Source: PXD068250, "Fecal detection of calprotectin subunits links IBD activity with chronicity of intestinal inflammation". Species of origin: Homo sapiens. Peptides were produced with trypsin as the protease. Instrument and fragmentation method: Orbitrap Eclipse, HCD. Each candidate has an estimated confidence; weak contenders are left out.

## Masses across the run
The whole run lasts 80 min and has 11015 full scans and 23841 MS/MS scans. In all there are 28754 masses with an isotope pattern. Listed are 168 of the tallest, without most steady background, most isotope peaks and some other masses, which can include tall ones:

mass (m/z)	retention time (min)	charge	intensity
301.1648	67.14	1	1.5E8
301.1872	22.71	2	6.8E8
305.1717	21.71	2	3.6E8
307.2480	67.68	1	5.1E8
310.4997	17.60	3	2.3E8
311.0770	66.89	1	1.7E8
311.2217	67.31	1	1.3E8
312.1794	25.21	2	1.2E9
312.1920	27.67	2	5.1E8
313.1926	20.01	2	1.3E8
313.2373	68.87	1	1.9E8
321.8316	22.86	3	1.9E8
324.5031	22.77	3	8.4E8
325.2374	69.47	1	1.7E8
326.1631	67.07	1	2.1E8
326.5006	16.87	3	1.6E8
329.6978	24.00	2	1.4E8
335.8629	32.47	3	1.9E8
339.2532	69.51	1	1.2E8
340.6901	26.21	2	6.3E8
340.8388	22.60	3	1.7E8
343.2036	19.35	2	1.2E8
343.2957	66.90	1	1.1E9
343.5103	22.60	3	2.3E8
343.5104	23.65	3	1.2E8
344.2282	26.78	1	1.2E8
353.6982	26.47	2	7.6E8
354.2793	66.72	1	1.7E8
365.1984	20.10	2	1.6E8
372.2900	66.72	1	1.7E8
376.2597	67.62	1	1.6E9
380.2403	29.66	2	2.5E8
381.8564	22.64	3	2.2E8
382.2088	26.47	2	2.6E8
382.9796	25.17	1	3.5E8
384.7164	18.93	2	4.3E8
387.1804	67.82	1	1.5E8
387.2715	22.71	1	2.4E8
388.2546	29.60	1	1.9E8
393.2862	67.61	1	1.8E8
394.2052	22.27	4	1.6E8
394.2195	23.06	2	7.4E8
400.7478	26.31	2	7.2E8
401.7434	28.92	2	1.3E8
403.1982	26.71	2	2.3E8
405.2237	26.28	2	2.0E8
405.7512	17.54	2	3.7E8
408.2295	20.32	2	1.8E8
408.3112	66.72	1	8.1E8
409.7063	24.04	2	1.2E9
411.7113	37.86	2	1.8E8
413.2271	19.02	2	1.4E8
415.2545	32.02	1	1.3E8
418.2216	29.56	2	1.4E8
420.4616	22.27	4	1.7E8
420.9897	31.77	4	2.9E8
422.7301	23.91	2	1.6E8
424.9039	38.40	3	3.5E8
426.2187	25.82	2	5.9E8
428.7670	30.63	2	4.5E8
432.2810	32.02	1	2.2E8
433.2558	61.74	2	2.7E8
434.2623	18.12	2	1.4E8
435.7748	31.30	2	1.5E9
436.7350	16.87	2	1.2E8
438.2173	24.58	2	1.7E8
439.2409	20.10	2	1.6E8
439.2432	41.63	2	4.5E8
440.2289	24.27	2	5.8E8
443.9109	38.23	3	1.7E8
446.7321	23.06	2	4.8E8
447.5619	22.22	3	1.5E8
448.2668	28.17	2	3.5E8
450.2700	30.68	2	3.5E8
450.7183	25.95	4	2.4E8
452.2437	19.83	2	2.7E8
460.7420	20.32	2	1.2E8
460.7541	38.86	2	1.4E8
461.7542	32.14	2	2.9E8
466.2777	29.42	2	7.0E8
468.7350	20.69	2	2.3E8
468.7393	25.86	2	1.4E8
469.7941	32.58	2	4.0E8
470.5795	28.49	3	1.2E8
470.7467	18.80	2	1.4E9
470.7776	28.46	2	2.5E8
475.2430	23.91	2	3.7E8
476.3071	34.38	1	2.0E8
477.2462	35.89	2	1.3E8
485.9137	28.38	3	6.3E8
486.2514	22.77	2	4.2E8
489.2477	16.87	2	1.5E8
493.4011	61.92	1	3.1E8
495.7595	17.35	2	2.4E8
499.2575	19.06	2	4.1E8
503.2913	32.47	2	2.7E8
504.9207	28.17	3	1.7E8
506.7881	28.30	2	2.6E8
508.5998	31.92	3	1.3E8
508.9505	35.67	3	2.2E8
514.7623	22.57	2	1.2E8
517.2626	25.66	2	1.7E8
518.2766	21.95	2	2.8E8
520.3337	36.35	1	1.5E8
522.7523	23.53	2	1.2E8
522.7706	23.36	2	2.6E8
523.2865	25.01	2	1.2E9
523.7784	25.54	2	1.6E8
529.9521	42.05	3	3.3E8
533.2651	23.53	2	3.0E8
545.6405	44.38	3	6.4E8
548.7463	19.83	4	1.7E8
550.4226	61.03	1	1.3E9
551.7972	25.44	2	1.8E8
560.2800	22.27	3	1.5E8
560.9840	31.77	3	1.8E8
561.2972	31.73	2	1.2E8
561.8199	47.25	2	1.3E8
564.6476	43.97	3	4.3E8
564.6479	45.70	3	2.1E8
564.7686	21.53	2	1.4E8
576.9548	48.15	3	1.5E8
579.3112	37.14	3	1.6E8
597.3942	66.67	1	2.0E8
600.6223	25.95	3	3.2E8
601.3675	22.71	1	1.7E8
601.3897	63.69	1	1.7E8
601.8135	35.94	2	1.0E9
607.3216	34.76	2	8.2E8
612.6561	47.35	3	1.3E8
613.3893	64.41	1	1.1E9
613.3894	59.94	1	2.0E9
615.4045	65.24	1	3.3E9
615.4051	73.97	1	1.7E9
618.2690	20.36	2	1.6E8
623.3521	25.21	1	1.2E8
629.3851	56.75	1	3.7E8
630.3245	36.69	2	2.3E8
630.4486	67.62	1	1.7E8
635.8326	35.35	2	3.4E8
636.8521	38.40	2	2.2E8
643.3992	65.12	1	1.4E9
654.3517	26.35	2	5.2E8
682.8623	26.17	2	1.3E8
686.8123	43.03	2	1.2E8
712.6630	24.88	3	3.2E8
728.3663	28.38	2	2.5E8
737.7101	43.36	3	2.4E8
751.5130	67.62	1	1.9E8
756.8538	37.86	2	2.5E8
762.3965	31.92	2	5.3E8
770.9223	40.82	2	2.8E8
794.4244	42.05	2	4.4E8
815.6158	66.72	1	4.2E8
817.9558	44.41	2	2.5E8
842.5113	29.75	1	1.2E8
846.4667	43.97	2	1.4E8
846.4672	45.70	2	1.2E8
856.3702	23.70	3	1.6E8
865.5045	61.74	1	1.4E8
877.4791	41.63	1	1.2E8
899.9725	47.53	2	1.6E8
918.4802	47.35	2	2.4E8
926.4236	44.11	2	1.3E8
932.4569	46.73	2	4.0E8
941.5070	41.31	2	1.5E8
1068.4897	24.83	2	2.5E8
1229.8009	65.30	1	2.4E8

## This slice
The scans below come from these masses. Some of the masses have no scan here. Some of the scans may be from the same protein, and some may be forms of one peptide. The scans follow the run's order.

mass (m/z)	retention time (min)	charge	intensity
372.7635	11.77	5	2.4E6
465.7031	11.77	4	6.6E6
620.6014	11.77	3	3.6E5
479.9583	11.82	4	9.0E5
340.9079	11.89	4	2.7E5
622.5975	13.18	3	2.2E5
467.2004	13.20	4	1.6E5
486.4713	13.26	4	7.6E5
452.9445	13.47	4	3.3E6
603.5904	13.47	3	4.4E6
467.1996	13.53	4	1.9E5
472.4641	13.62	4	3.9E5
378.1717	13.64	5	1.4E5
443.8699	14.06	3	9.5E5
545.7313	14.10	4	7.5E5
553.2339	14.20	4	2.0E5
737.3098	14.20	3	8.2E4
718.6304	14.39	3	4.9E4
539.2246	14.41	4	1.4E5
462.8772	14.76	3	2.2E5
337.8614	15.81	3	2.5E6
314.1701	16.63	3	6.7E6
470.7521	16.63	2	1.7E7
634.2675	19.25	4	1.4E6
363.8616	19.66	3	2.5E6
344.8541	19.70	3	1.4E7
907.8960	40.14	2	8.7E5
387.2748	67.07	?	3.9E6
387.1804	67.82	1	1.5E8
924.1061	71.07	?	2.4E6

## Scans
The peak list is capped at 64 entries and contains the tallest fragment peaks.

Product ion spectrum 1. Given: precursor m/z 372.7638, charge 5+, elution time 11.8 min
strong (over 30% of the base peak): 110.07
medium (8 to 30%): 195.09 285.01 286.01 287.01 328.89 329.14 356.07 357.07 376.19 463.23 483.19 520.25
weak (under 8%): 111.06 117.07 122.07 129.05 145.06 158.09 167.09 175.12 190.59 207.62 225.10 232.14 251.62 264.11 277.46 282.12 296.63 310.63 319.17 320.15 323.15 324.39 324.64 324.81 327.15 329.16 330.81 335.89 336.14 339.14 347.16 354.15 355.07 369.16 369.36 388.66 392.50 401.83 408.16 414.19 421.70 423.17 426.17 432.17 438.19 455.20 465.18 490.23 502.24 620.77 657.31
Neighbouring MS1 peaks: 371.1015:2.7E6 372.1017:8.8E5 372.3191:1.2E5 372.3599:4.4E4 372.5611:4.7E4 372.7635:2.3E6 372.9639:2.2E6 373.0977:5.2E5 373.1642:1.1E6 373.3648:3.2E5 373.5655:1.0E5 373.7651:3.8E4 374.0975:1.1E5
Assignment: HGSGSGHSSSHGQHGSGSGR
Confidence: 99%
From: Hornerin (HRNR, Q86YZ3), a common contaminant
Annotation: 110.07 -> imm(H), 376.19 -> y4+, 520.25 -> y6+, 195.09 -> b2+, 463.23 -> y5+, 483.19 -> b6+, 319.17 -> y3+, 232.14 -> y2+, 145.06 -> int. GS, 465.18 -> b6-H2O+, 310.63 -> b7++, 117.07 -> int. GS-CO, 421.70 -> y9++, 175.12 -> y1+, 369.16 -> precursor-H2O^5, 339.14 -> b4+, 369.36 -> precursor-NH3^5, 167.09 -> a2+, 158.09 -> y1-NH3+, 432.17 -> b10-H2O++, 354.15 -> b8++, 657.31 -> y7+, 455.20 -> a6+, 282.12 -> b3+, 251.62 -> y6-H2O++, 408.16 -> b5-H2O+, 502.24 -> y6-H2O+, 388.66 -> b9-H2O++, 323.15 -> int. HGQ, 329.16 -> y7++, 426.17 -> b5+, 401.83 -> b13+++, 490.23 -> y10++, 620.77 -> y13++, 414.19 -> y13+++, 225.10 -> int. HS, 327.15 -> y10+++, 320.15 -> y7-H2O++, 264.11 -> b3-H2O+

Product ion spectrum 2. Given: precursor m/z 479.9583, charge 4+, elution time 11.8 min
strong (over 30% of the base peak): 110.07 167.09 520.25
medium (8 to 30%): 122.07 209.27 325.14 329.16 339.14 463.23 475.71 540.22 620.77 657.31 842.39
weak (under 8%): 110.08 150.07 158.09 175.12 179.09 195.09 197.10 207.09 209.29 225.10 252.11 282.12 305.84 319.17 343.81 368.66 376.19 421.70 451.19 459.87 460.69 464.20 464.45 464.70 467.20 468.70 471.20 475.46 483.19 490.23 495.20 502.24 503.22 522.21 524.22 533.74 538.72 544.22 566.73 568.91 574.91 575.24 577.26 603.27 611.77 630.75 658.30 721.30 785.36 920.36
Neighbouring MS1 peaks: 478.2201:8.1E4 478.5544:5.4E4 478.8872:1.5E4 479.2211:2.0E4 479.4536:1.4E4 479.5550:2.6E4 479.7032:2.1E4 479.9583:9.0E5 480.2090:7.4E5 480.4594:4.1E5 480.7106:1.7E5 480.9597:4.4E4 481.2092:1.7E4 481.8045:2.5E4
Against scan 1, this peptide measures about 57.02 Da heavier. Shared peaks include scan 1's y4+, y5+, y6+, y7+, y7++, y9++, y10++ and y13++. Shifted by that mass: that scan's b2+ to 252.11, b3+ to 339.14, b5+ to 483.19, b6+ to 540.22.
Assignment: [+57.0215]-HGSGSGHSSSHGQHGSGSGR
Confidence: 50%
Other contenders: H[+57.0215]GSGSGHSSSHGQHGSGSGR, 20%; something unlisted, 30%
These differ only in where the modification sits.
From: Hornerin (HRNR, Q86YZ3), a common contaminant, if the peptide is right
Annotation, assuming the first: 110.07 -> imm(H), 167.09 -> a1+, 520.25 -> y6+, 329.16 -> y7++, 620.77 -> y13++, 540.22 -> b6+, 339.14 -> b3+, 463.23 -> y5+, 657.31 -> y7+, 475.71 -> precursor-NH3++++, 842.39 -> y9+, 490.23 -> y10++, 195.09 -> b1+, 574.91 -> y19+++, 376.19 -> y4+, 252.11 -> b2+, 175.12 -> y1+, 533.74 -> y11++, 459.87 -> y14+++, 225.10 -> int. HS, 475.46 -> precursor-H2O++++, 630.75 -> b13++, 158.09 -> y1-NH3+, 566.73 -> b12++, 522.21 -> b6-H2O+, 785.36 -> y8+, 483.19 -> b5+, 421.70 -> y9++, 503.22 -> y6-NH3+, 207.09 -> int. HS-H2O, 502.24 -> y6-H2O+, 577.26 -> y12++, 611.77 -> y13-H2O++, 920.36 -> b10-H2O+, 197.10 -> int. HS-CO, 319.17 -> y3+, 460.69 -> b10-H2O++, 282.12 -> int. SGH

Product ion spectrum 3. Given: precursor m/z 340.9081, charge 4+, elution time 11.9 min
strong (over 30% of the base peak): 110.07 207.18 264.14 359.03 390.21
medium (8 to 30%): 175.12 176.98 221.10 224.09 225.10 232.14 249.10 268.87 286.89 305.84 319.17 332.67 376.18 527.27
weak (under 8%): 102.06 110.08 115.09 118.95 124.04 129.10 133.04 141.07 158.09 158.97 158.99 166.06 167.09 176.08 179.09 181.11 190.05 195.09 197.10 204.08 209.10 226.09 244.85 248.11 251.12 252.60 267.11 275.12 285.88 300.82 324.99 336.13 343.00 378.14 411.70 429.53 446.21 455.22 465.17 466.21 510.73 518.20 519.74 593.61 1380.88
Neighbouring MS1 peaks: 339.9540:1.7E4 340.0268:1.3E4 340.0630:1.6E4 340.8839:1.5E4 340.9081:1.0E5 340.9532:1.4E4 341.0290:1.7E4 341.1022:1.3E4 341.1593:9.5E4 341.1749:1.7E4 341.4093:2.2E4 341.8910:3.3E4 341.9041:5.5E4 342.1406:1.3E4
Assignment: GQHESASHHASGR
Confidence: 99%
From: Hornerin (HRNR, Q86YZ3), a common contaminant
Annotation: 110.07 -> imm(H), 390.21 -> y4+, 264.14 -> y5++, 527.27 -> y5+, 225.10 -> int. SH, 319.17 -> y3+, 332.67 -> y6++, 249.10 -> int. HE-H2O, 376.18 -> y7++, 175.12 -> y1+, 232.14 -> y2+, 209.10 -> int. HA, 102.06 -> imm(E), 455.22 -> y9++, 197.10 -> int. SH-CO, 158.09 -> a2+, 411.70 -> y8++, 510.73 -> y10-H2O++, 519.74 -> y10++, 267.11 -> int. HE, 446.21 -> y9-H2O++, 181.11 -> int. HA-CO, 251.12 -> y7+++, 275.12 -> int. HH

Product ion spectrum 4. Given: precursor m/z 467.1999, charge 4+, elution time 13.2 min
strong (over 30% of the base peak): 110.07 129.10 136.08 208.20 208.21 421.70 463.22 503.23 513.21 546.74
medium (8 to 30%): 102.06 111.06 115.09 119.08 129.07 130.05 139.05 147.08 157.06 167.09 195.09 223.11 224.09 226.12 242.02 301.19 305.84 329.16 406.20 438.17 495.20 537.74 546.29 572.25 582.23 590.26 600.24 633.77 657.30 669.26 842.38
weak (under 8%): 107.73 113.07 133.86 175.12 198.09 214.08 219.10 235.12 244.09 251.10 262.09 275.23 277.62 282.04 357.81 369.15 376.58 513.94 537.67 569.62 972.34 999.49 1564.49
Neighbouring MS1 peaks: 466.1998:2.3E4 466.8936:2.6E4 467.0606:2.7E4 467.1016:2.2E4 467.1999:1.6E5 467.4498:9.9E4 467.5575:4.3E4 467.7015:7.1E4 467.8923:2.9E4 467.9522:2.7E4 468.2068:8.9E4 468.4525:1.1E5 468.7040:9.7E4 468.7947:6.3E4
Assignment: HGSSSGSSSSYGQH[+57.0215]GSGSR
Confidence: 90%
From: Hornerin (HRNR, Q86YZ3), a common contaminant
Annotation: 110.07 -> imm(H), 463.22 -> y5+, 546.74 -> y10++, 503.23 -> y9++, 421.70 -> y8++, 513.21 -> b6+, 136.08 -> imm(Y), 195.09 -> b2+, 329.16 -> y6++, 167.09 -> a2+, 657.30 -> y6+, 590.26 -> y11++, 582.23 -> b7-H2O+, 438.17 -> b5-H2O+, 223.11 -> int. SY-CO, 495.20 -> b6-H2O+, 406.20 -> y4+, 633.77 -> y12++, 600.24 -> b7+, 842.38 -> y8+, 669.26 -> b8-H2O+, 537.74 -> y10-H2O++, 175.12 -> y1+, 369.15 -> b4+, 251.10 -> int. SY

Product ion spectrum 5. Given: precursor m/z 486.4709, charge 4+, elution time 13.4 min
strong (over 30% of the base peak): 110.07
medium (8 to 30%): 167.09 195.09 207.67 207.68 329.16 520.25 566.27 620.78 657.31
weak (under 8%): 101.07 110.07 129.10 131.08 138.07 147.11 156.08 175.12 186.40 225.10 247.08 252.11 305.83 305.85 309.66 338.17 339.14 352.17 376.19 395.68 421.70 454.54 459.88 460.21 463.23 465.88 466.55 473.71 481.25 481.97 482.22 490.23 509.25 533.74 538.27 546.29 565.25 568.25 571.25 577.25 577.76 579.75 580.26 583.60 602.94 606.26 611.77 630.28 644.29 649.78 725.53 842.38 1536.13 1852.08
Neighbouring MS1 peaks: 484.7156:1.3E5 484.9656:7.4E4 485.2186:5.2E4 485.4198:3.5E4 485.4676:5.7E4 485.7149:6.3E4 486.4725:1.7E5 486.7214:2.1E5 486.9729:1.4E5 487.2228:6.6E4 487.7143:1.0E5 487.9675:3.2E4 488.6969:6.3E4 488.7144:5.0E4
Assignment: H[+57.0215]GSGLGHSSSHGQHGSGSGR
Confidence: 45%
Other contenders: [+57.0215]-HGSGLGHSSSHGQHGSGSGR, 35%; something unlisted, 20%
These differ only in where the modification sits.
From: Hornerin (HRNR, Q86YZ3), a common contaminant, if the peptide is right
Annotation, assuming the first: 110.07 -> imm(H), 520.25 -> y6+, 167.09 -> a1+, 566.27 -> b6+, 195.09 -> int. GH, 329.16 -> y7++, 657.31 -> y7+, 620.78 -> y13++, 463.23 -> y5+, 481.97 -> precursor-H2O++++, 482.22 -> precursor-NH3++++, 509.25 -> b5+, 842.38 -> y9+, 175.12 -> y1+, 252.11 -> b2+, 352.17 -> b7++, 460.21 -> int. HGQH, 490.23 -> y10++, 101.07 -> imm(Q), 481.25 -> a5+, 538.27 -> a6+, 395.68 -> b8++, 421.70 -> y9++, 473.71 -> b10-H2O++, 533.74 -> y11++, 225.10 -> int. HS, 611.77 -> y13-H2O++, 376.19 -> y4+, 580.26 -> b12++ M+1, 571.25 -> b18+++, 579.75 -> b12++, 339.14 -> b3+, 577.25 -> y12++, 583.60 -> y19+++, 568.25 -> y12-H2O++

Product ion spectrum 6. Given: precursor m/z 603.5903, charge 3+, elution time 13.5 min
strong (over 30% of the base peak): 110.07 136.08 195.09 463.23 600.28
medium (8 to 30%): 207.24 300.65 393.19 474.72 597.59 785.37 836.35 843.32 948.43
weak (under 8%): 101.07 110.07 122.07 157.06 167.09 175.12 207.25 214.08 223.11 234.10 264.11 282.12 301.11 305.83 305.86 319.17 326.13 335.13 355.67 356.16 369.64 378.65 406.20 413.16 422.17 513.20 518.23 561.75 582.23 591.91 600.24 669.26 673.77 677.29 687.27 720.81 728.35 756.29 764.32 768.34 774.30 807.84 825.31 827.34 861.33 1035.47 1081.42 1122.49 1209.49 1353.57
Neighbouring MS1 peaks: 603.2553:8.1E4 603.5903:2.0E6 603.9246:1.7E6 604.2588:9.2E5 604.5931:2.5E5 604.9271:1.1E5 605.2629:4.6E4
Relative to scan 4, this peptide measures about 57.02 Da lighter. The peaks in common include that scan's b2+, b6+, b7+, y1+, y4+ and y5+. Shifted by that mass, divided by the ion's charge: that scan's y6+ to 600.28, y6++ to 300.65, y8+ to 785.37, y8++ to 393.19, y9++ to 474.72.
Assignment: HGSSSGSSSSYGQHGSGSR
Confidence: 99%
From: Hornerin (HRNR, Q86YZ3), a common contaminant
Annotation: 110.07 -> imm(H), 463.23 -> y5+, 195.09 -> b2+, 600.28 -> y6+, 136.08 -> imm(Y), 300.65 -> y6++, 785.37 -> y8+, 597.59 -> precursor-H2O+++, 836.35 -> y18++, 948.43 -> y9+, 843.32 -> b10-H2O+, 393.19 -> y8++, 474.72 -> y9++, 861.33 -> b10+, 1035.47 -> y10+, 1122.49 -> y11+, 282.12 -> b3+, 167.09 -> a2+, 728.35 -> y7+, 406.20 -> y4+, 319.17 -> y3+, 720.81 -> y15++, 807.84 -> y17++, 175.12 -> y1+, 335.13 -> b8-H2O++, 764.32 -> y16++, 561.75 -> y11++, 600.24 -> b7+, 756.29 -> b9-H2O+, 518.23 -> y10++, 513.20 -> b6+, 677.29 -> y14++, 687.27 -> b8+, 669.26 -> b8-H2O+, 768.34 -> y8-NH3+, 356.16 -> y7-NH3++, 355.67 -> y7-H2O++, 774.30 -> b9+, 422.17 -> b10-H2O++, 101.07 -> imm(Q), 1081.42 -> b12+, 1353.57 -> y14+, 582.23 -> b7-H2O+, 673.77 -> b14++, 264.11 -> b3-H2O+, 378.65 -> b9-H2O++, 223.11 -> y5-H2O++, 827.34 -> y18-H2O++

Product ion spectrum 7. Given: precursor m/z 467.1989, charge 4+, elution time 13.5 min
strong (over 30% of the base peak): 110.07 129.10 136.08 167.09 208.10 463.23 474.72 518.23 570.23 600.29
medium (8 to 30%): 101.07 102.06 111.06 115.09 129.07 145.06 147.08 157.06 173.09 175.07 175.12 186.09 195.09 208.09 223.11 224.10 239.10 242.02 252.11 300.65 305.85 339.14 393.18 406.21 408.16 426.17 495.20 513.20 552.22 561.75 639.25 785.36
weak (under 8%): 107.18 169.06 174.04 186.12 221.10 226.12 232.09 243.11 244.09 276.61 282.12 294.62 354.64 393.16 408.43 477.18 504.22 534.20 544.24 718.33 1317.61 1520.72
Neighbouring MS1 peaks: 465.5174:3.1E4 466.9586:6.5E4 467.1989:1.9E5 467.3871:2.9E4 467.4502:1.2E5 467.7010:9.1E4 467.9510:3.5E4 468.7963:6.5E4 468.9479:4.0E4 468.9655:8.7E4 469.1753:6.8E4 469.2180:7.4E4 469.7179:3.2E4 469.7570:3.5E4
The same precursor as scan 4 and at about the same time. A modification may sit on another residue here, which would move the fragments between the two sites. Recurring here: scan 4's y1+, y4+ and y5+.
Assignment: [+57.0215]-HGSSSGSSSSYGQHGSGSR
Confidence: 65%
Other contenders: H[+57.0215]GSSSGSSSSYGQHGSGSR, 25%
These differ only in where the modification sits.
From: Hornerin (HRNR, Q86YZ3), a common contaminant
Annotation, assuming the first: 110.07 -> imm(H), 463.23 -> y5+, 167.09 -> a1+, 600.29 -> y6+, 474.72 -> y9++, 570.23 -> b6+, 136.08 -> imm(Y), 518.23 -> y10++, 252.11 -> b2+, 393.18 -> y8++, 300.65 -> y6++, 785.36 -> y8+, 495.20 -> b5-H2O+, 561.75 -> y11++, 408.16 -> b4-H2O+, 223.11 -> y5-H2O++, 639.25 -> b7-H2O+, 147.08 -> int. SS-CO, 406.21 -> y4+, 513.20 -> b5+, 339.14 -> b3+, 195.09 -> b1+, 426.17 -> b4+, 145.06 -> int. GS, 157.06 -> int. SS-H2O, 552.22 -> b6-H2O+, 175.12 -> y1+, 175.07 -> int. SS, 186.09 -> int. GQ, 101.07 -> imm(Q), 276.61 -> b6-H2O++, 282.12 -> int. HGS, 232.09 -> int. GSS

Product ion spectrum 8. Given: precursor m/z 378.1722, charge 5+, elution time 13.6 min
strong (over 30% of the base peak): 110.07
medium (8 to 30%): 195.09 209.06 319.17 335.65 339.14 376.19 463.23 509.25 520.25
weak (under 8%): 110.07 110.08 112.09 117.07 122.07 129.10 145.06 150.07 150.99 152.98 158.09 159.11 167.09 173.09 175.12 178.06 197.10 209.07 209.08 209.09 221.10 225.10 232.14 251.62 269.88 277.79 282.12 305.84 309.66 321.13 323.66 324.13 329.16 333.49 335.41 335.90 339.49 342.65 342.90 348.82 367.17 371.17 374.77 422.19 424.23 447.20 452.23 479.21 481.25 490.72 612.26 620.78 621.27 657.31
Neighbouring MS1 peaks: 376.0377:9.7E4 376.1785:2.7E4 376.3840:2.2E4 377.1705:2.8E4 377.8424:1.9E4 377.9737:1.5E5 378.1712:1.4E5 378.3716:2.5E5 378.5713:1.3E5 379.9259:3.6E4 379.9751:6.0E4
Assignment: HGSGLGHSSSHGQ[+0.9840]HGSGSGR
Confidence: 95%
From: Hornerin (HRNR, Q86YZ3), a common contaminant
Annotation: 110.07 -> imm(H), 195.09 -> b2+, 339.14 -> b4+, 376.19 -> y4+, 520.25 -> y6+, 463.23 -> y5+, 509.25 -> b6+, 319.17 -> y3+, 167.09 -> a2+, 323.66 -> b7++, 117.07 -> int. GS-CO, 329.16 -> y7++, 175.12 -> y1+, 232.14 -> y2+, 145.06 -> int. GS, 251.62 -> y6-H2O++, 452.23 -> b5+, 490.72 -> y10++, 657.31 -> y7+, 422.19 -> y9++, 197.10 -> int. HS-CO, 324.13 -> int. HGQ[+0.9840], 225.10 -> int. HS, 112.09 -> imm(R-NH3), 321.13 -> b4-H2O+, 158.09 -> y1-NH3+, 481.25 -> a6+, 621.27 -> y13++, 374.77 -> precursor-NH3^5, 282.12 -> b3+, 479.21 -> y15+++, 424.23 -> a5+, 367.17 -> b8++, 348.82 -> b11+++, 612.26 -> y13-H2O++

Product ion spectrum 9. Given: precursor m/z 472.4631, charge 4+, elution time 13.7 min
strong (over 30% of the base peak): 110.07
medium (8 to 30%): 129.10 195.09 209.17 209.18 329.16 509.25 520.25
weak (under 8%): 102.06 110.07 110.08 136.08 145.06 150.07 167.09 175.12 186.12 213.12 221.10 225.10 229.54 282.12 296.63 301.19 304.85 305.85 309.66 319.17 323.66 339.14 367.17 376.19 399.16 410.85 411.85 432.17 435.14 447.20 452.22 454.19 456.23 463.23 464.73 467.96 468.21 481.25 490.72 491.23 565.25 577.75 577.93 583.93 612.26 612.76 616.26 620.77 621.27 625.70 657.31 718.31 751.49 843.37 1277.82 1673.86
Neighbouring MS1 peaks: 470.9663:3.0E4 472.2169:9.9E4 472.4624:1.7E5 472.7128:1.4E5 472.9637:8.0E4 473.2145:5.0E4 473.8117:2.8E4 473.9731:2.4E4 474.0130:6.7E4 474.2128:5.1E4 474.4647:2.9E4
Same neutral mass as scan 8, at another charge and at about the same time. Shared peaks include scan 8's y3+, y4+, y5+, y6+, y7+, y7++, y10++ and y13++.
Assignment: HGSGLGHSSSHGQ[+0.9840]HGSGSGR
Confidence: 98%
From: Hornerin (HRNR, Q86YZ3), a common contaminant
Annotation: 110.07 -> imm(H), 520.25 -> y6+, 509.25 -> b6+, 195.09 -> b2+, 329.16 -> y7++, 467.96 -> precursor-H2O++++, 468.21 -> precursor-H2O++++ M+1, 463.23 -> y5+, 621.27 -> y13++, 657.31 -> y7+, 167.09 -> a2+, 481.25 -> a6+, 319.17 -> y3+, 843.37 -> y9+, 490.72 -> y10++, 376.19 -> y4+, 491.23 -> b6-H2O+, 175.12 -> y1+, 323.66 -> b7++, 577.75 -> y12++, 225.10 -> int. HS, 612.76 -> y13-H2O++ M+1, 367.17 -> b8++, 145.06 -> int. GS, 583.93 -> y19+++, 282.12 -> b3+, 612.26 -> y13-H2O++, 339.14 -> b4+, 452.22 -> b5+, 718.31 -> y15++, 399.16 -> int. HSSS, 410.85 -> b13+++

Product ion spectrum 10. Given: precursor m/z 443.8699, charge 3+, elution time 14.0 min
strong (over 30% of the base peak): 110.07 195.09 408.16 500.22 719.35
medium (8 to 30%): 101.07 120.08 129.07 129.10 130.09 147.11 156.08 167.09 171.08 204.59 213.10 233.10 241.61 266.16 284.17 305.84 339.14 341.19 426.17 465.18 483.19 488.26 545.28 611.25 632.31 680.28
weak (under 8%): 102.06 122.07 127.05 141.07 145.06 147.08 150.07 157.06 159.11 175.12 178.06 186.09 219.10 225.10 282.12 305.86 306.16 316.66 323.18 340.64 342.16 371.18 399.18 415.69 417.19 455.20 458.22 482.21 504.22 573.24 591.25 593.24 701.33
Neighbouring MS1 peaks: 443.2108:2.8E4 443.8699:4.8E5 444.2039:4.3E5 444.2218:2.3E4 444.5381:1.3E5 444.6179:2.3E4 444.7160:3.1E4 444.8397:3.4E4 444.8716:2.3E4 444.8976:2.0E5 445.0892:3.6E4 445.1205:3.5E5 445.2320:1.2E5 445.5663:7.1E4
Assignment: HGSGSGQSSGFGHK
Confidence: 99%
From: Hornerin (HRNR, Q86YZ3), a common contaminant
Annotation: 110.07 -> imm(H), 195.09 -> b2+, 719.35 -> y7+, 408.16 -> b5-H2O+, 129.10 -> y1-H2O+, 545.28 -> y5+, 483.19 -> b6+, 465.18 -> b6-H2O+, 632.31 -> y6+, 426.17 -> b5+, 233.10 -> b6-H2O++, 120.08 -> imm(F), 341.19 -> y3+, 167.09 -> a2+, 339.14 -> b4+, 611.25 -> b7+, 101.07 -> imm(Q), 284.17 -> y2+, 266.16 -> y2-H2O+, 204.59 -> b5-H2O++, 130.09 -> y1-NH3+, 147.11 -> y1+, 488.26 -> y4+, 680.28 -> b8-H2O+, 186.09 -> int. GQ, 701.33 -> y7-H2O+, 399.18 -> int. GFGH, 282.12 -> b3+, 145.06 -> int. GS, 323.18 -> y3-H2O+, 316.66 -> y6++, 455.20 -> a6+, 340.64 -> b8-H2O++, 415.69 -> y8-NH3++, 342.16 -> int. FGH, 127.05 -> int. GS-H2O, 593.24 -> b7-H2O+

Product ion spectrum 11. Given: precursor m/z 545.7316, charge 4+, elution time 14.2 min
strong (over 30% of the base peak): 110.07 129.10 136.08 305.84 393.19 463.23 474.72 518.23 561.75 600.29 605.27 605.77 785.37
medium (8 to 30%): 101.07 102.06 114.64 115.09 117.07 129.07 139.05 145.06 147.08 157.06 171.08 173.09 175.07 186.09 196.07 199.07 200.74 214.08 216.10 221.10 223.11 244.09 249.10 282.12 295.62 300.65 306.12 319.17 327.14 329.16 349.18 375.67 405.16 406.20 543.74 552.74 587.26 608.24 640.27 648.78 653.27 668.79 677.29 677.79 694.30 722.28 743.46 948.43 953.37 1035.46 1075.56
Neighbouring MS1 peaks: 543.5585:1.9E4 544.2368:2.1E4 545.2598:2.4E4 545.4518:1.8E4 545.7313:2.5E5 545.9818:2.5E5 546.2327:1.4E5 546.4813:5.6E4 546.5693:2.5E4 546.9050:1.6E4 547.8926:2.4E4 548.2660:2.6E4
Compared with scan 6, this peptide measures about 371.15 Da heavier. Shared peaks include that scan's y8+, y8++, y9+, y9++, y10+, y10++, y11++ and y14++. Moved by the same mass: scan 6's b3+ to 653.27 (b6+ here).
Assignment: [+57.0215]-GEQHGSSSGSSSSYGQHGSGSR
Confidence: 70%
Other contenders: something unlisted, 30%
From: Hornerin (HRNR, Q86YZ3), a common contaminant, if the peptide is right
Annotation: 110.07 -> imm(H), 463.23 -> y5+, 561.75 -> y11++, 600.29 -> y6+, 474.72 -> y9++, 136.08 -> imm(Y), 785.37 -> y8+, 393.19 -> y8++, 518.23 -> y10++, 605.77 -> y12++ M+1, 605.27 -> y12++, 300.65 -> y6++, 147.08 -> int. SS-CO, 157.06 -> int. SS-H2O, 216.10 -> a2+, 948.43 -> y9+, 244.09 -> b2+, 145.06 -> int. GS, 677.79 -> y14++ M+1, 102.06 -> imm(E), 677.29 -> y14++, 175.07 -> int. SS, 406.20 -> y4+, 319.17 -> y3+, 722.28 -> b7-H2O+, 653.27 -> b6+, 648.78 -> y13++, 101.07 -> imm(Q), 186.09 -> int. GQ, 953.37 -> b10-H2O+, 405.16 -> b8-H2O++, 552.74 -> y11-H2O++, 117.07 -> int. GS-CO, 282.12 -> int. HGS, 327.14 -> b6++, 1035.46 -> y10+, 640.27 -> y13-NH3++

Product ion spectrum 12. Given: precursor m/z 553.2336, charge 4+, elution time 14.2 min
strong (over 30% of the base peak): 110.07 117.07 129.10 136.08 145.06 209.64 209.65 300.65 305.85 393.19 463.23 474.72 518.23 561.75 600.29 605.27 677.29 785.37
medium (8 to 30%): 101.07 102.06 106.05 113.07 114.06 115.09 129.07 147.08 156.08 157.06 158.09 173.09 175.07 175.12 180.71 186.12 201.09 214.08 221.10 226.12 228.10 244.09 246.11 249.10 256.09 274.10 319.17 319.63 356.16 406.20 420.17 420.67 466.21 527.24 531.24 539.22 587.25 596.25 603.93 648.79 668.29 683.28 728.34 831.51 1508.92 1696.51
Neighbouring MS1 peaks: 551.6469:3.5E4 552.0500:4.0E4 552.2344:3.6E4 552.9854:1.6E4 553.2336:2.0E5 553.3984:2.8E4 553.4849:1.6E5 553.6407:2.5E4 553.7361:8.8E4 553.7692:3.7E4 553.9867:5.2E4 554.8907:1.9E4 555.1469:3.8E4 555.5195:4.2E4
Compared with scan 4, this peptide measures about 344.13 Da heavier. Recurring here: that scan's y1+, y4+ and y5+. Moved by the same mass: that scan's b2+ to 539.22 (b4+ here).
Assignment: [+57.0215]-SEQHGSSSGSSSSYGQHGSGSR
Confidence: 90%
From: Hornerin (HRNR, Q86YZ3), a common contaminant
Annotation: 110.07 -> imm(H), 463.23 -> y5+, 518.23 -> y10++, 600.29 -> y6+, 561.75 -> y11++, 117.07 -> a1+, 785.37 -> y8+, 136.08 -> imm(Y), 393.19 -> y8++, 474.72 -> y9++, 605.27 -> y12++, 300.65 -> y6++, 677.29 -> y14++, 145.06 -> b1+, 157.06 -> int. SS-H2O, 175.12 -> y1+, 147.08 -> int. SS-CO, 246.11 -> a2+, 102.06 -> imm(E), 683.28 -> b6+, 101.07 -> imm(Q), 728.34 -> y7+, 175.07 -> int. SS, 406.20 -> y4+, 466.21 -> y9-NH3++, 539.22 -> b4+, 158.09 -> y1-NH3+, 319.17 -> y3+, 356.16 -> y7-NH3++, 274.10 -> b2+, 648.79 -> y13++, 256.09 -> b2-H2O+, 668.29 -> y14-H2O++, 420.17 -> b8-H2O++

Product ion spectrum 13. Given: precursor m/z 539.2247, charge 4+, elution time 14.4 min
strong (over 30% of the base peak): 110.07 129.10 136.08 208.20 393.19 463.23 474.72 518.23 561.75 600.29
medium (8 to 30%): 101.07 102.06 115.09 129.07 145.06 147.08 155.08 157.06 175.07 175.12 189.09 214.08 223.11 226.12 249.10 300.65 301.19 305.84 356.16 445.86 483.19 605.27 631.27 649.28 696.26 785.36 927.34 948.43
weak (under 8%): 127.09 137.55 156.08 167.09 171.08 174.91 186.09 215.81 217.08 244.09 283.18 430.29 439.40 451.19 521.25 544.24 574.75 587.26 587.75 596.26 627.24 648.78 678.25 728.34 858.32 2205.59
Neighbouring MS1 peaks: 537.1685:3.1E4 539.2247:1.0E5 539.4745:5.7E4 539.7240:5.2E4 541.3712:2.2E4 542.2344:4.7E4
Relative to scan 12, the neutral mass is about 56.04 Da lighter. The peaks in common include scan 12's y7+, y8+, y8++, y9++, y10++, y11++, y12++ and y13++. Shifted by that mass: that scan's b4+ to 483.19, b6+ to 627.24.
Assignment: SEQ[+0.9840]HGSSSGSSSSYGQHGSGSR
Confidence: 95%
From: Hornerin (HRNR, Q86YZ3), a common contaminant
Annotation: 110.07 -> imm(H), 463.23 -> y5+, 600.29 -> y6+, 518.23 -> y10++, 393.19 -> y8++, 561.75 -> y11++, 474.72 -> y9++, 136.08 -> imm(Y), 300.65 -> y6++, 175.07 -> int. SS, 147.08 -> int. SS-CO, 785.36 -> y8+, 157.06 -> int. SS-H2O, 102.06 -> imm(E), 605.27 -> y12++, 696.26 -> b7-H2O+, 948.43 -> y9+, 189.09 -> a2+, 101.07 -> imm(Q), 175.12 -> y1+, 145.06 -> int. GS, 483.19 -> b4+, 927.34 -> b10-H2O+, 649.28 -> y13++ M+1, 356.16 -> y7-NH3++, 728.34 -> y7+, 596.26 -> y12-H2O++, 648.78 -> y13++, 627.24 -> b6+, 858.32 -> b9+, 186.09 -> int. GQ, 217.08 -> b2+

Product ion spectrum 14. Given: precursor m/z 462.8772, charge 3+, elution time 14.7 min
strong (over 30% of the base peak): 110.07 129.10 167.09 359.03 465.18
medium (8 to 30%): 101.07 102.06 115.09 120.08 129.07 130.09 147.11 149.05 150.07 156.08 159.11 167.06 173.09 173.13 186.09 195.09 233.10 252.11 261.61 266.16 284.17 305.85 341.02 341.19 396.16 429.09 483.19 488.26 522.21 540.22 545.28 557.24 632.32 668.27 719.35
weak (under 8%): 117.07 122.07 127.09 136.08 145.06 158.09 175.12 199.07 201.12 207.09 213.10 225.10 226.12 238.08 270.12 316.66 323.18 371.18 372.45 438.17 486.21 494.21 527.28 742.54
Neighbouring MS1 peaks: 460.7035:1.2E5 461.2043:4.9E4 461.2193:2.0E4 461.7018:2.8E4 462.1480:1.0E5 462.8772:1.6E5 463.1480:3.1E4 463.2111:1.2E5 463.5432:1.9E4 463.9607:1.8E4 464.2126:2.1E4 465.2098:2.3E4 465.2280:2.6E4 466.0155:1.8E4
Against scan 10, this peptide measures about 57.02 Da heavier. The peaks in common include scan 10's y1+, y2+, y3+, y4+, y5+, y6+, y6++ and y7+. Shifted by that mass: scan 10's b2+ to 252.11, b4+ to 396.16, b5+ to 483.19, b6+ to 540.22, b7+ to 668.27.
Assignment: [+57.0215]-HGSGSGQSSGFGHK
Confidence: 55%
Other contenders: H[+57.0215]GSGSGQSSGFGHK, 35%
These differ only in where the modification sits.
From: Hornerin (HRNR, Q86YZ3), a common contaminant
Annotation, assuming the first: 110.07 -> imm(H), 167.09 -> a1+, 129.10 -> y1-H2O+, 465.18 -> b5-H2O+, 719.35 -> y7+, 632.32 -> y6+, 545.28 -> y5+, 195.09 -> b1+, 483.19 -> b5+, 540.22 -> b6+, 396.16 -> b4+, 341.19 -> y3+, 252.11 -> b2+, 668.27 -> b7+, 101.07 -> imm(Q), 522.21 -> b6-H2O+, 147.11 -> y1+, 120.08 -> imm(F), 261.61 -> b6-H2O++, 488.26 -> y4+, 284.17 -> y2+, 186.09 -> int. GQ, 233.10 -> b5-H2O++, 266.16 -> y2-H2O+, 130.09 -> y1-NH3+, 323.18 -> y3-H2O+, 145.06 -> int. GS, 117.07 -> int. GS-CO, 158.09 -> int. GQ-CO, 316.66 -> y6++

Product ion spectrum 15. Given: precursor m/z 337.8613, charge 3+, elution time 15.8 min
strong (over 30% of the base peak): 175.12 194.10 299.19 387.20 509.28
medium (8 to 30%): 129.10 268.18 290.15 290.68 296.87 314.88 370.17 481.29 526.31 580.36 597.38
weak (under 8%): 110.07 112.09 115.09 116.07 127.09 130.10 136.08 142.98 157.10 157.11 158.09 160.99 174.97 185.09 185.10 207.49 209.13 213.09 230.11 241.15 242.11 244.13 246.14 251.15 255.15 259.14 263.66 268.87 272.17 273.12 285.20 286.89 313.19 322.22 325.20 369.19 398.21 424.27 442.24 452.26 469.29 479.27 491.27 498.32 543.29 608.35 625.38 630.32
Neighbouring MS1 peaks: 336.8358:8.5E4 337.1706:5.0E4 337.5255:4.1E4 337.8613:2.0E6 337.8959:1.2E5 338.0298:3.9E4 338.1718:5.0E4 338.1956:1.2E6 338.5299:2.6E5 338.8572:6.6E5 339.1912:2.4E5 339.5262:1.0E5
Assignment: KRPSGVPDR
Confidence: 99%
From: Immunoglobulin lambda-1 light chain (P0DOX8) (or a close relative)
Annotation: 387.20 -> y3+, 175.12 -> y1+, 509.28 -> b5-NH3+, 194.10 -> y3++, 290.15 -> y2+, 526.31 -> b5+, 268.18 -> b2-NH3+, 370.17 -> y3-NH3+, 597.38 -> a6+, 129.10 -> int. GV-CO, 498.32 -> a5+, 273.12 -> y2-NH3+, 185.09 -> int. PS, 255.15 -> b5-NH3++, 442.24 -> y8++, 263.66 -> b5++, 213.09 -> int. PD, 158.09 -> y1-NH3+, 608.35 -> b6-NH3+, 112.09 -> imm(R-NH3), 469.29 -> b4+, 625.38 -> b6+, 313.19 -> b6++, 157.10 -> int. GV, 398.21 -> int. RPSG, 285.20 -> b2+, 543.29 -> y5+, 630.32 -> y6+, 452.26 -> b4-NH3+, 244.13 -> int. SGV, 369.19 -> y3-H2O+, 157.11 -> y1-H2O+, 242.11 -> int. PSG

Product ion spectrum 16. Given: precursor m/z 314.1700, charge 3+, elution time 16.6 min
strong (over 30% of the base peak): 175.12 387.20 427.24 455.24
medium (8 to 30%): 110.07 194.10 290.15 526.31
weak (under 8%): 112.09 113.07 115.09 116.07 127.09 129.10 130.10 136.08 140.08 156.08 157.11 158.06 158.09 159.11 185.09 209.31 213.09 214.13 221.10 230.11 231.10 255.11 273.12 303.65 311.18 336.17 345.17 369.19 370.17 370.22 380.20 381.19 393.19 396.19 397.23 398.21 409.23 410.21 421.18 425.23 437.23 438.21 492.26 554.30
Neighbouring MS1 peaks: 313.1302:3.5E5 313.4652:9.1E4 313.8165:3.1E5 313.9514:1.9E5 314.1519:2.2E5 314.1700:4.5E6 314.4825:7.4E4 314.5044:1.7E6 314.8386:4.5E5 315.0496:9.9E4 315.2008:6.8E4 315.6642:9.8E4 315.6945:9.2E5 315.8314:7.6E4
Relative to scan 15, this peptide measures about 71.07 Da lighter. Shared peaks include that scan's y1+, y2+, y3+ and y3++. Moved by the same mass: that scan's b2+ to 214.13 (b1+ here), b4+ to 398.21 (b3+ here), b5+ to 455.24 (b4+ here), b6+ to 554.30 (b5+ here).
Assignment: [+57.0215]-RPSGVPDR
Confidence: 90%
From: Immunoglobulin lambda-1 light chain (P0DOX8) (or a close relative)
Annotation: 455.24 -> b4+, 387.20 -> y3+, 175.12 -> y1+, 427.24 -> a4+, 194.10 -> y3++, 290.15 -> y2+, 526.31 -> a5+, 273.12 -> y2-NH3+, 370.17 -> y3-NH3+, 158.09 -> y1-NH3+, 554.30 -> b5+, 380.20 -> b3-H2O+, 213.09 -> int. PD, 112.09 -> imm(R-NH3), 398.21 -> b3+, 214.13 -> b1+, 381.19 -> b3-NH3+, 185.09 -> int. PS, 437.23 -> b4-H2O+, 438.21 -> b4-NH3+, 311.18 -> b2+, 369.19 -> y3-H2O+, 370.22 -> a3+, 157.11 -> y1-H2O+

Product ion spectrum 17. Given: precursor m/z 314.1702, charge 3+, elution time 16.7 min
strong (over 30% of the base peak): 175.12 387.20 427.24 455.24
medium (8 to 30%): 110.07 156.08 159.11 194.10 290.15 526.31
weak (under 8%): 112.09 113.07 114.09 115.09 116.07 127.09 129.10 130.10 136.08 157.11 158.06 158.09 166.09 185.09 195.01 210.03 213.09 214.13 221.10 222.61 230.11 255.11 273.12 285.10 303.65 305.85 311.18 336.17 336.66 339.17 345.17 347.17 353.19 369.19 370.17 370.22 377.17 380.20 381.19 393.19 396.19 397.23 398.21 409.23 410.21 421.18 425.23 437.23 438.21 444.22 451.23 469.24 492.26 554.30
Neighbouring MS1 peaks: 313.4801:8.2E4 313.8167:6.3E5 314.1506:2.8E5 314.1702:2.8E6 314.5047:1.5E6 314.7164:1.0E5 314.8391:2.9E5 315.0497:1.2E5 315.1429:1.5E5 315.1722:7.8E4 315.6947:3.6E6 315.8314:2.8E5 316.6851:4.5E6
The same precursor as scan 16 and at about the same time. Shared peaks include scan 16's b2+, b3+, b4+, b5+, y1+, y2+, y3+ and y3++.
Assignment: [+57.0215]-RPSGVPDR
Confidence: 90%
From: Immunoglobulin lambda-1 light chain (P0DOX8) (or a close relative)
Annotation: 455.24 -> b4+, 387.20 -> y3+, 175.12 -> y1+, 427.24 -> a4+, 194.10 -> y3++, 290.15 -> y2+, 526.31 -> a5+, 398.21 -> b3+, 273.12 -> y2-NH3+, 370.17 -> y3-NH3+, 158.09 -> y1-NH3+, 554.30 -> b5+, 112.09 -> imm(R-NH3), 213.09 -> int. PD, 380.20 -> b3-H2O+, 381.19 -> b3-NH3+, 370.22 -> a3+, 214.13 -> b1+, 185.09 -> int. PS, 437.23 -> b4-H2O+, 469.24 -> y4-NH3+, 311.18 -> b2+, 369.19 -> y3-H2O+, 438.21 -> b4-NH3+, 157.11 -> y1-H2O+

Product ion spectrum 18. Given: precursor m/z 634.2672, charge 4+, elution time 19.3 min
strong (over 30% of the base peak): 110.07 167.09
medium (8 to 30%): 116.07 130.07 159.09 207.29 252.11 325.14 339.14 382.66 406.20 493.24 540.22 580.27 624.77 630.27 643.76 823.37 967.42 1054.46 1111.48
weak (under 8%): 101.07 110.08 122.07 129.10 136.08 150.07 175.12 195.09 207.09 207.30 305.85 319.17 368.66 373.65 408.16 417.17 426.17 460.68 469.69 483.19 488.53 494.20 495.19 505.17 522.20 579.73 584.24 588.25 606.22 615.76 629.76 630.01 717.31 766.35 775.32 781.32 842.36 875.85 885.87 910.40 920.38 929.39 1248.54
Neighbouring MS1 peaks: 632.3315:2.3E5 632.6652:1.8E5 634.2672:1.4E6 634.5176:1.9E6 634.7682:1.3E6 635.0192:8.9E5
Assignment: [+57.0215]-HGSGSGHSSSYGQHGSGSGWSSSSGR
Confidence: 75%
Other contenders: H[+57.0215]GSGSGHSSSYGQHGSGSGWSSSSGR, 10%
These differ only in where the modification sits.
From: Hornerin (HRNR, Q86YZ3), a common contaminant
Annotation, assuming the first: 110.07 -> imm(H), 167.09 -> a1+, 580.27 -> y6+, 540.22 -> b6+, 1111.48 -> y12+, 339.14 -> b3+, 493.24 -> y5+, 159.09 -> imm(W), 382.66 -> b8++, 823.37 -> y8+, 1054.46 -> y11+, 630.27 -> precursor-NH3++++ M+1, 967.42 -> y10+, 624.77 -> y13++, 643.76 -> b13++, 406.20 -> y4+, 252.11 -> b2+, 629.76 -> precursor-H2O++++, 522.20 -> b6-H2O+, 195.09 -> b1+, 929.39 -> y19++, 910.40 -> y9+, 766.35 -> y7+, 417.17 -> b9-H2O++, 885.87 -> y18++, 136.08 -> imm(Y), 460.68 -> b10-H2O++, 373.65 -> b8-H2O++, 319.17 -> y3+, 469.69 -> b10++, 717.31 -> y15++, 579.73 -> b12++, 494.20 -> b15+++, 630.01 -> precursor-NH3++++, 426.17 -> b9++, 175.12 -> y1+, 920.38 -> y19-H2O++, 101.07 -> imm(Q), 483.19 -> b5+, 842.36 -> y17++, 875.85 -> b19-H2O++, 775.32 -> b16-H2O++, 1248.54 -> y13+

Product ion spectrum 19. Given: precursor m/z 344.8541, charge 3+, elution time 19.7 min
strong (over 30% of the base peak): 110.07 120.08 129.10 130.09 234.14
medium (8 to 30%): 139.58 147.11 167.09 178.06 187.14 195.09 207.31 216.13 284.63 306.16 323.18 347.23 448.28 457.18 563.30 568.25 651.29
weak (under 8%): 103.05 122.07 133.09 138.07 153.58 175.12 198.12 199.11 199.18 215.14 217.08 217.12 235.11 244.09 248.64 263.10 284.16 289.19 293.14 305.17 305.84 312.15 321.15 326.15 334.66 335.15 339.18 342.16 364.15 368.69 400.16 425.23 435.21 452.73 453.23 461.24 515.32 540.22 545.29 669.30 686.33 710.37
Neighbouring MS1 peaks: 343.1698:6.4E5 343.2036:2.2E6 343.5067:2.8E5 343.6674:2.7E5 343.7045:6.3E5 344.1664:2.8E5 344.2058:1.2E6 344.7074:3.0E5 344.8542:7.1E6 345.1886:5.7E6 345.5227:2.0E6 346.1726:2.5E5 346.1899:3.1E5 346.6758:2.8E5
Assignment: KGHFDTLSK
Confidence: 99%
From: Protein S100-A12 (S100A12, P80511)
Annotation: 120.08 -> imm(F), 110.07 -> imm(H), 129.10 -> y1-H2O+, 234.14 -> y2+, 130.09 -> y1-NH3+, 147.11 -> y1+, 284.63 -> b5-NH3++, 195.09 -> int. GH, 306.16 -> b3-NH3+, 216.13 -> y2-H2O+, 167.09 -> int. GH-CO, 187.14 -> int. TL-CO, 563.30 -> y5+, 448.28 -> y4+, 347.23 -> y3+, 457.18 -> int. GHFD, 568.25 -> b5-NH3+, 323.18 -> b3+, 153.58 -> b3-NH3++, 710.37 -> y6+, 669.30 -> b6-NH3+, 453.23 -> b4-NH3+, 263.10 -> int. FD, 335.15 -> b6-NH3++, 342.16 -> int. GHF, 305.17 -> b3-H2O+, 452.73 -> y8++, 215.14 -> int. TL, 217.08 -> int. DT, 235.11 -> int. FD-CO, 364.15 -> int. FDT, 435.21 -> b8-NH3++, 334.66 -> b6-H2O++, 339.18 -> precursor-NH3+++, 217.12 -> y2-NH3+, 545.29 -> y5-H2O+, 400.16 -> int. HFD, 293.14 -> b5++, 686.33 -> b6+

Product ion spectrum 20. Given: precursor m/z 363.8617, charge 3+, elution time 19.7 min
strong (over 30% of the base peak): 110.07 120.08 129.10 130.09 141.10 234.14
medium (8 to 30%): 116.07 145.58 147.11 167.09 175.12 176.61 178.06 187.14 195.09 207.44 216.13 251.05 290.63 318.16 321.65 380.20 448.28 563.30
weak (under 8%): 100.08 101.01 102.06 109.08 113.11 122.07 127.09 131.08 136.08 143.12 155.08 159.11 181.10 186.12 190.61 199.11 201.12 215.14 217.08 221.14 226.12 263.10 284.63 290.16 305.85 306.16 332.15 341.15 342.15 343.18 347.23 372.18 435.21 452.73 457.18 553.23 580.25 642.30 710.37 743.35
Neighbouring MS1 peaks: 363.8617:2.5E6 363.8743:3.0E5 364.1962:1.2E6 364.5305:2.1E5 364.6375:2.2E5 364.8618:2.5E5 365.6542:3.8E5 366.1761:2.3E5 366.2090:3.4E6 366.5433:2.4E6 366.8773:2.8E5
Assignment: [+57.0215]-KGHFDTLSK
Confidence: 40%
Other contenders: K[+57.0215]GHFDTLSK, 25%; KGH[+57.0215]FDTLSK, 10%; something unlisted, 25%
These differ only in where the modification sits.
From: Protein S100-A12 (S100A12, P80511), if the peptide is right
Annotation, assuming the first: 120.08 -> imm(F), 129.10 -> y1-H2O+, 110.07 -> imm(H), 234.14 -> y2+, 130.09 -> y1-NH3+, 147.11 -> y1+, 195.09 -> int. GH, 563.30 -> y5+, 167.09 -> int. GH-CO, 448.28 -> y4+, 216.13 -> y2-H2O+, 321.65 -> b5++, 380.20 -> b3+, 187.14 -> int. TL-CO, 710.37 -> y6+, 457.18 -> int. GHFD, 347.23 -> y3+, 372.18 -> b6++, 263.10 -> int. FD, 452.73 -> y8++, 217.08 -> int. DT, 342.15 -> int. GHF, 743.35 -> b6+, 215.14 -> int. TL, 201.12 -> int. LS, 186.12 -> b1+, 642.30 -> b5+, 226.12 -> b2-NH3+, 190.61 -> b3++

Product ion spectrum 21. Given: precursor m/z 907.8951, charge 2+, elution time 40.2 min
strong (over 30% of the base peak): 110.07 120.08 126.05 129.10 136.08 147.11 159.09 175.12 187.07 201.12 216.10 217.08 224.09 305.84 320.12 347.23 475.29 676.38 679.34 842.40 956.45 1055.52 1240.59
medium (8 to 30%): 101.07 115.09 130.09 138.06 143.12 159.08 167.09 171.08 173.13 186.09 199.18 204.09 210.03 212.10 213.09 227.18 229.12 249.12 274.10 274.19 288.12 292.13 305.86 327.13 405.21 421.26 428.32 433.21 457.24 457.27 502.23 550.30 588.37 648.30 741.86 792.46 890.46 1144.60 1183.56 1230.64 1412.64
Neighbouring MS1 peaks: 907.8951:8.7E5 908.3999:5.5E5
Assignment: ADTDGDGQVNYEEFVR
Confidence: 99%
From: Calmodulin-like protein 3 (CALML3, P27482)
Annotation: 120.08 -> imm(F), 956.45 -> y7+, 175.12 -> y1+, 1055.52 -> y8+, 1240.59 -> y10+, 842.40 -> y6+, 136.08 -> imm(Y), 679.34 -> y5+, 187.07 -> b2+, 550.30 -> y4+, 101.07 -> imm(Q), 1412.64 -> y12+, 274.19 -> y2+, 421.26 -> y3+, 159.08 -> a2+, 274.10 -> int. TDG, 288.12 -> b3+

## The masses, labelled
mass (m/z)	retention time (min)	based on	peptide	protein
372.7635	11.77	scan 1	HGSGSGHSSSHGQHGSGSGR	HRNR, a contaminant
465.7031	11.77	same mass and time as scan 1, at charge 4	HGSGSGHSSSHGQHGSGSGR	HRNR, a contaminant
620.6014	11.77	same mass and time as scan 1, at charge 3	HGSGSGHSSSHGQHGSGSGR	HRNR, a contaminant
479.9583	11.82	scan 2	[+57.0215]-HGSGSGHSSSHGQHGSGSGR (uncertain)	HRNR, a contaminant, if the peptide is right
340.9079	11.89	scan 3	GQHESASHHASGR	HRNR, a contaminant
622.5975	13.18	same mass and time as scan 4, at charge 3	HGSSSGSSSSYGQH[+57.0215]GSGSR	HRNR, a contaminant
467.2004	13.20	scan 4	HGSSSGSSSSYGQH[+57.0215]GSGSR	HRNR, a contaminant
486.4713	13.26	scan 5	H[+57.0215]GSGLGHSSSHGQHGSGSGR (only a guess)	HRNR, a contaminant, if the peptide is right
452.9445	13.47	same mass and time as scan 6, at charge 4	HGSSSGSSSSYGQHGSGSR	HRNR, a contaminant
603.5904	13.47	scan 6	HGSSSGSSSSYGQHGSGSR	HRNR, a contaminant
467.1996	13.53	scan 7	[+57.0215]-HGSSSGSSSSYGQHGSGSR (site uncertain)	HRNR, a contaminant
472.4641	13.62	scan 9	HGSGLGHSSSHGQ[+0.9840]HGSGSGR	HRNR, a contaminant
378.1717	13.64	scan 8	HGSGLGHSSSHGQ[+0.9840]HGSGSGR	HRNR, a contaminant
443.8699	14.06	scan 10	HGSGSGQSSGFGHK	HRNR, a contaminant
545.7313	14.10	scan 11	[+57.0215]-GEQHGSSSGSSSSYGQHGSGSR (uncertain)	HRNR, a contaminant, if the peptide is right
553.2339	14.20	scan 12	[+57.0215]-SEQHGSSSGSSSSYGQHGSGSR	HRNR, a contaminant
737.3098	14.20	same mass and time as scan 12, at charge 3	[+57.0215]-SEQHGSSSGSSSSYGQHGSGSR	HRNR, a contaminant
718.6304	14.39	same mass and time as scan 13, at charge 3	SEQ[+0.9840]HGSSSGSSSSYGQHGSGSR	HRNR, a contaminant
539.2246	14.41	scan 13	SEQ[+0.9840]HGSSSGSSSSYGQHGSGSR	HRNR, a contaminant
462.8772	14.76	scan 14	[+57.0215]-HGSGSGQSSGFGHK (site uncertain)	HRNR, a contaminant
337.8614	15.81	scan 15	KRPSGVPDR	Immunoglobulin lambda-1 light chain (P0DOX8) (or a close relative)
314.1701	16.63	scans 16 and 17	[+57.0215]-RPSGVPDR	Immunoglobulin lambda-1 light chain (P0DOX8) (or a close relative)
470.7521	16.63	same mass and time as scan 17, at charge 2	[+57.0215]-RPSGVPDR	Immunoglobulin lambda-1 light chain (P0DOX8) (or a close relative)
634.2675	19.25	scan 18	[+57.0215]-HGSGSGHSSSYGQHGSGSGWSSSSGR (site uncertain)	HRNR, a contaminant
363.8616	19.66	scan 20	[+57.0215]-KGHFDTLSK (only a guess)	S100A12, if the peptide is right
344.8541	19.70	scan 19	KGHFDTLSK	S100A12
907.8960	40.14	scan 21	ADTDGDGQVNYEEFVR	CALML3
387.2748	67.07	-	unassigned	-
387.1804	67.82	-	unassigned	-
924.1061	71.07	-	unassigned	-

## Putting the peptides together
- Scans 1, 3, 4, 6, 7, 8, 9, 10, 12, 13, 14 and 18: 7 peptides of Hornerin (HRNR, Q86YZ3), a common contaminant. These scans cover residues 868-880, 922-935, 970-991, 1248-1267, 1365-1390 and 2188-2207 of its 2850 residues. Scans 2, 5 and 11 may belong here too.
- Scans 15, 16 and 17: 2 peptides of Immunoglobulin lambda-1 light chain (P0DOX8). These scans cover residues 55-63 of its 216 residues. Each could also come from a close relative.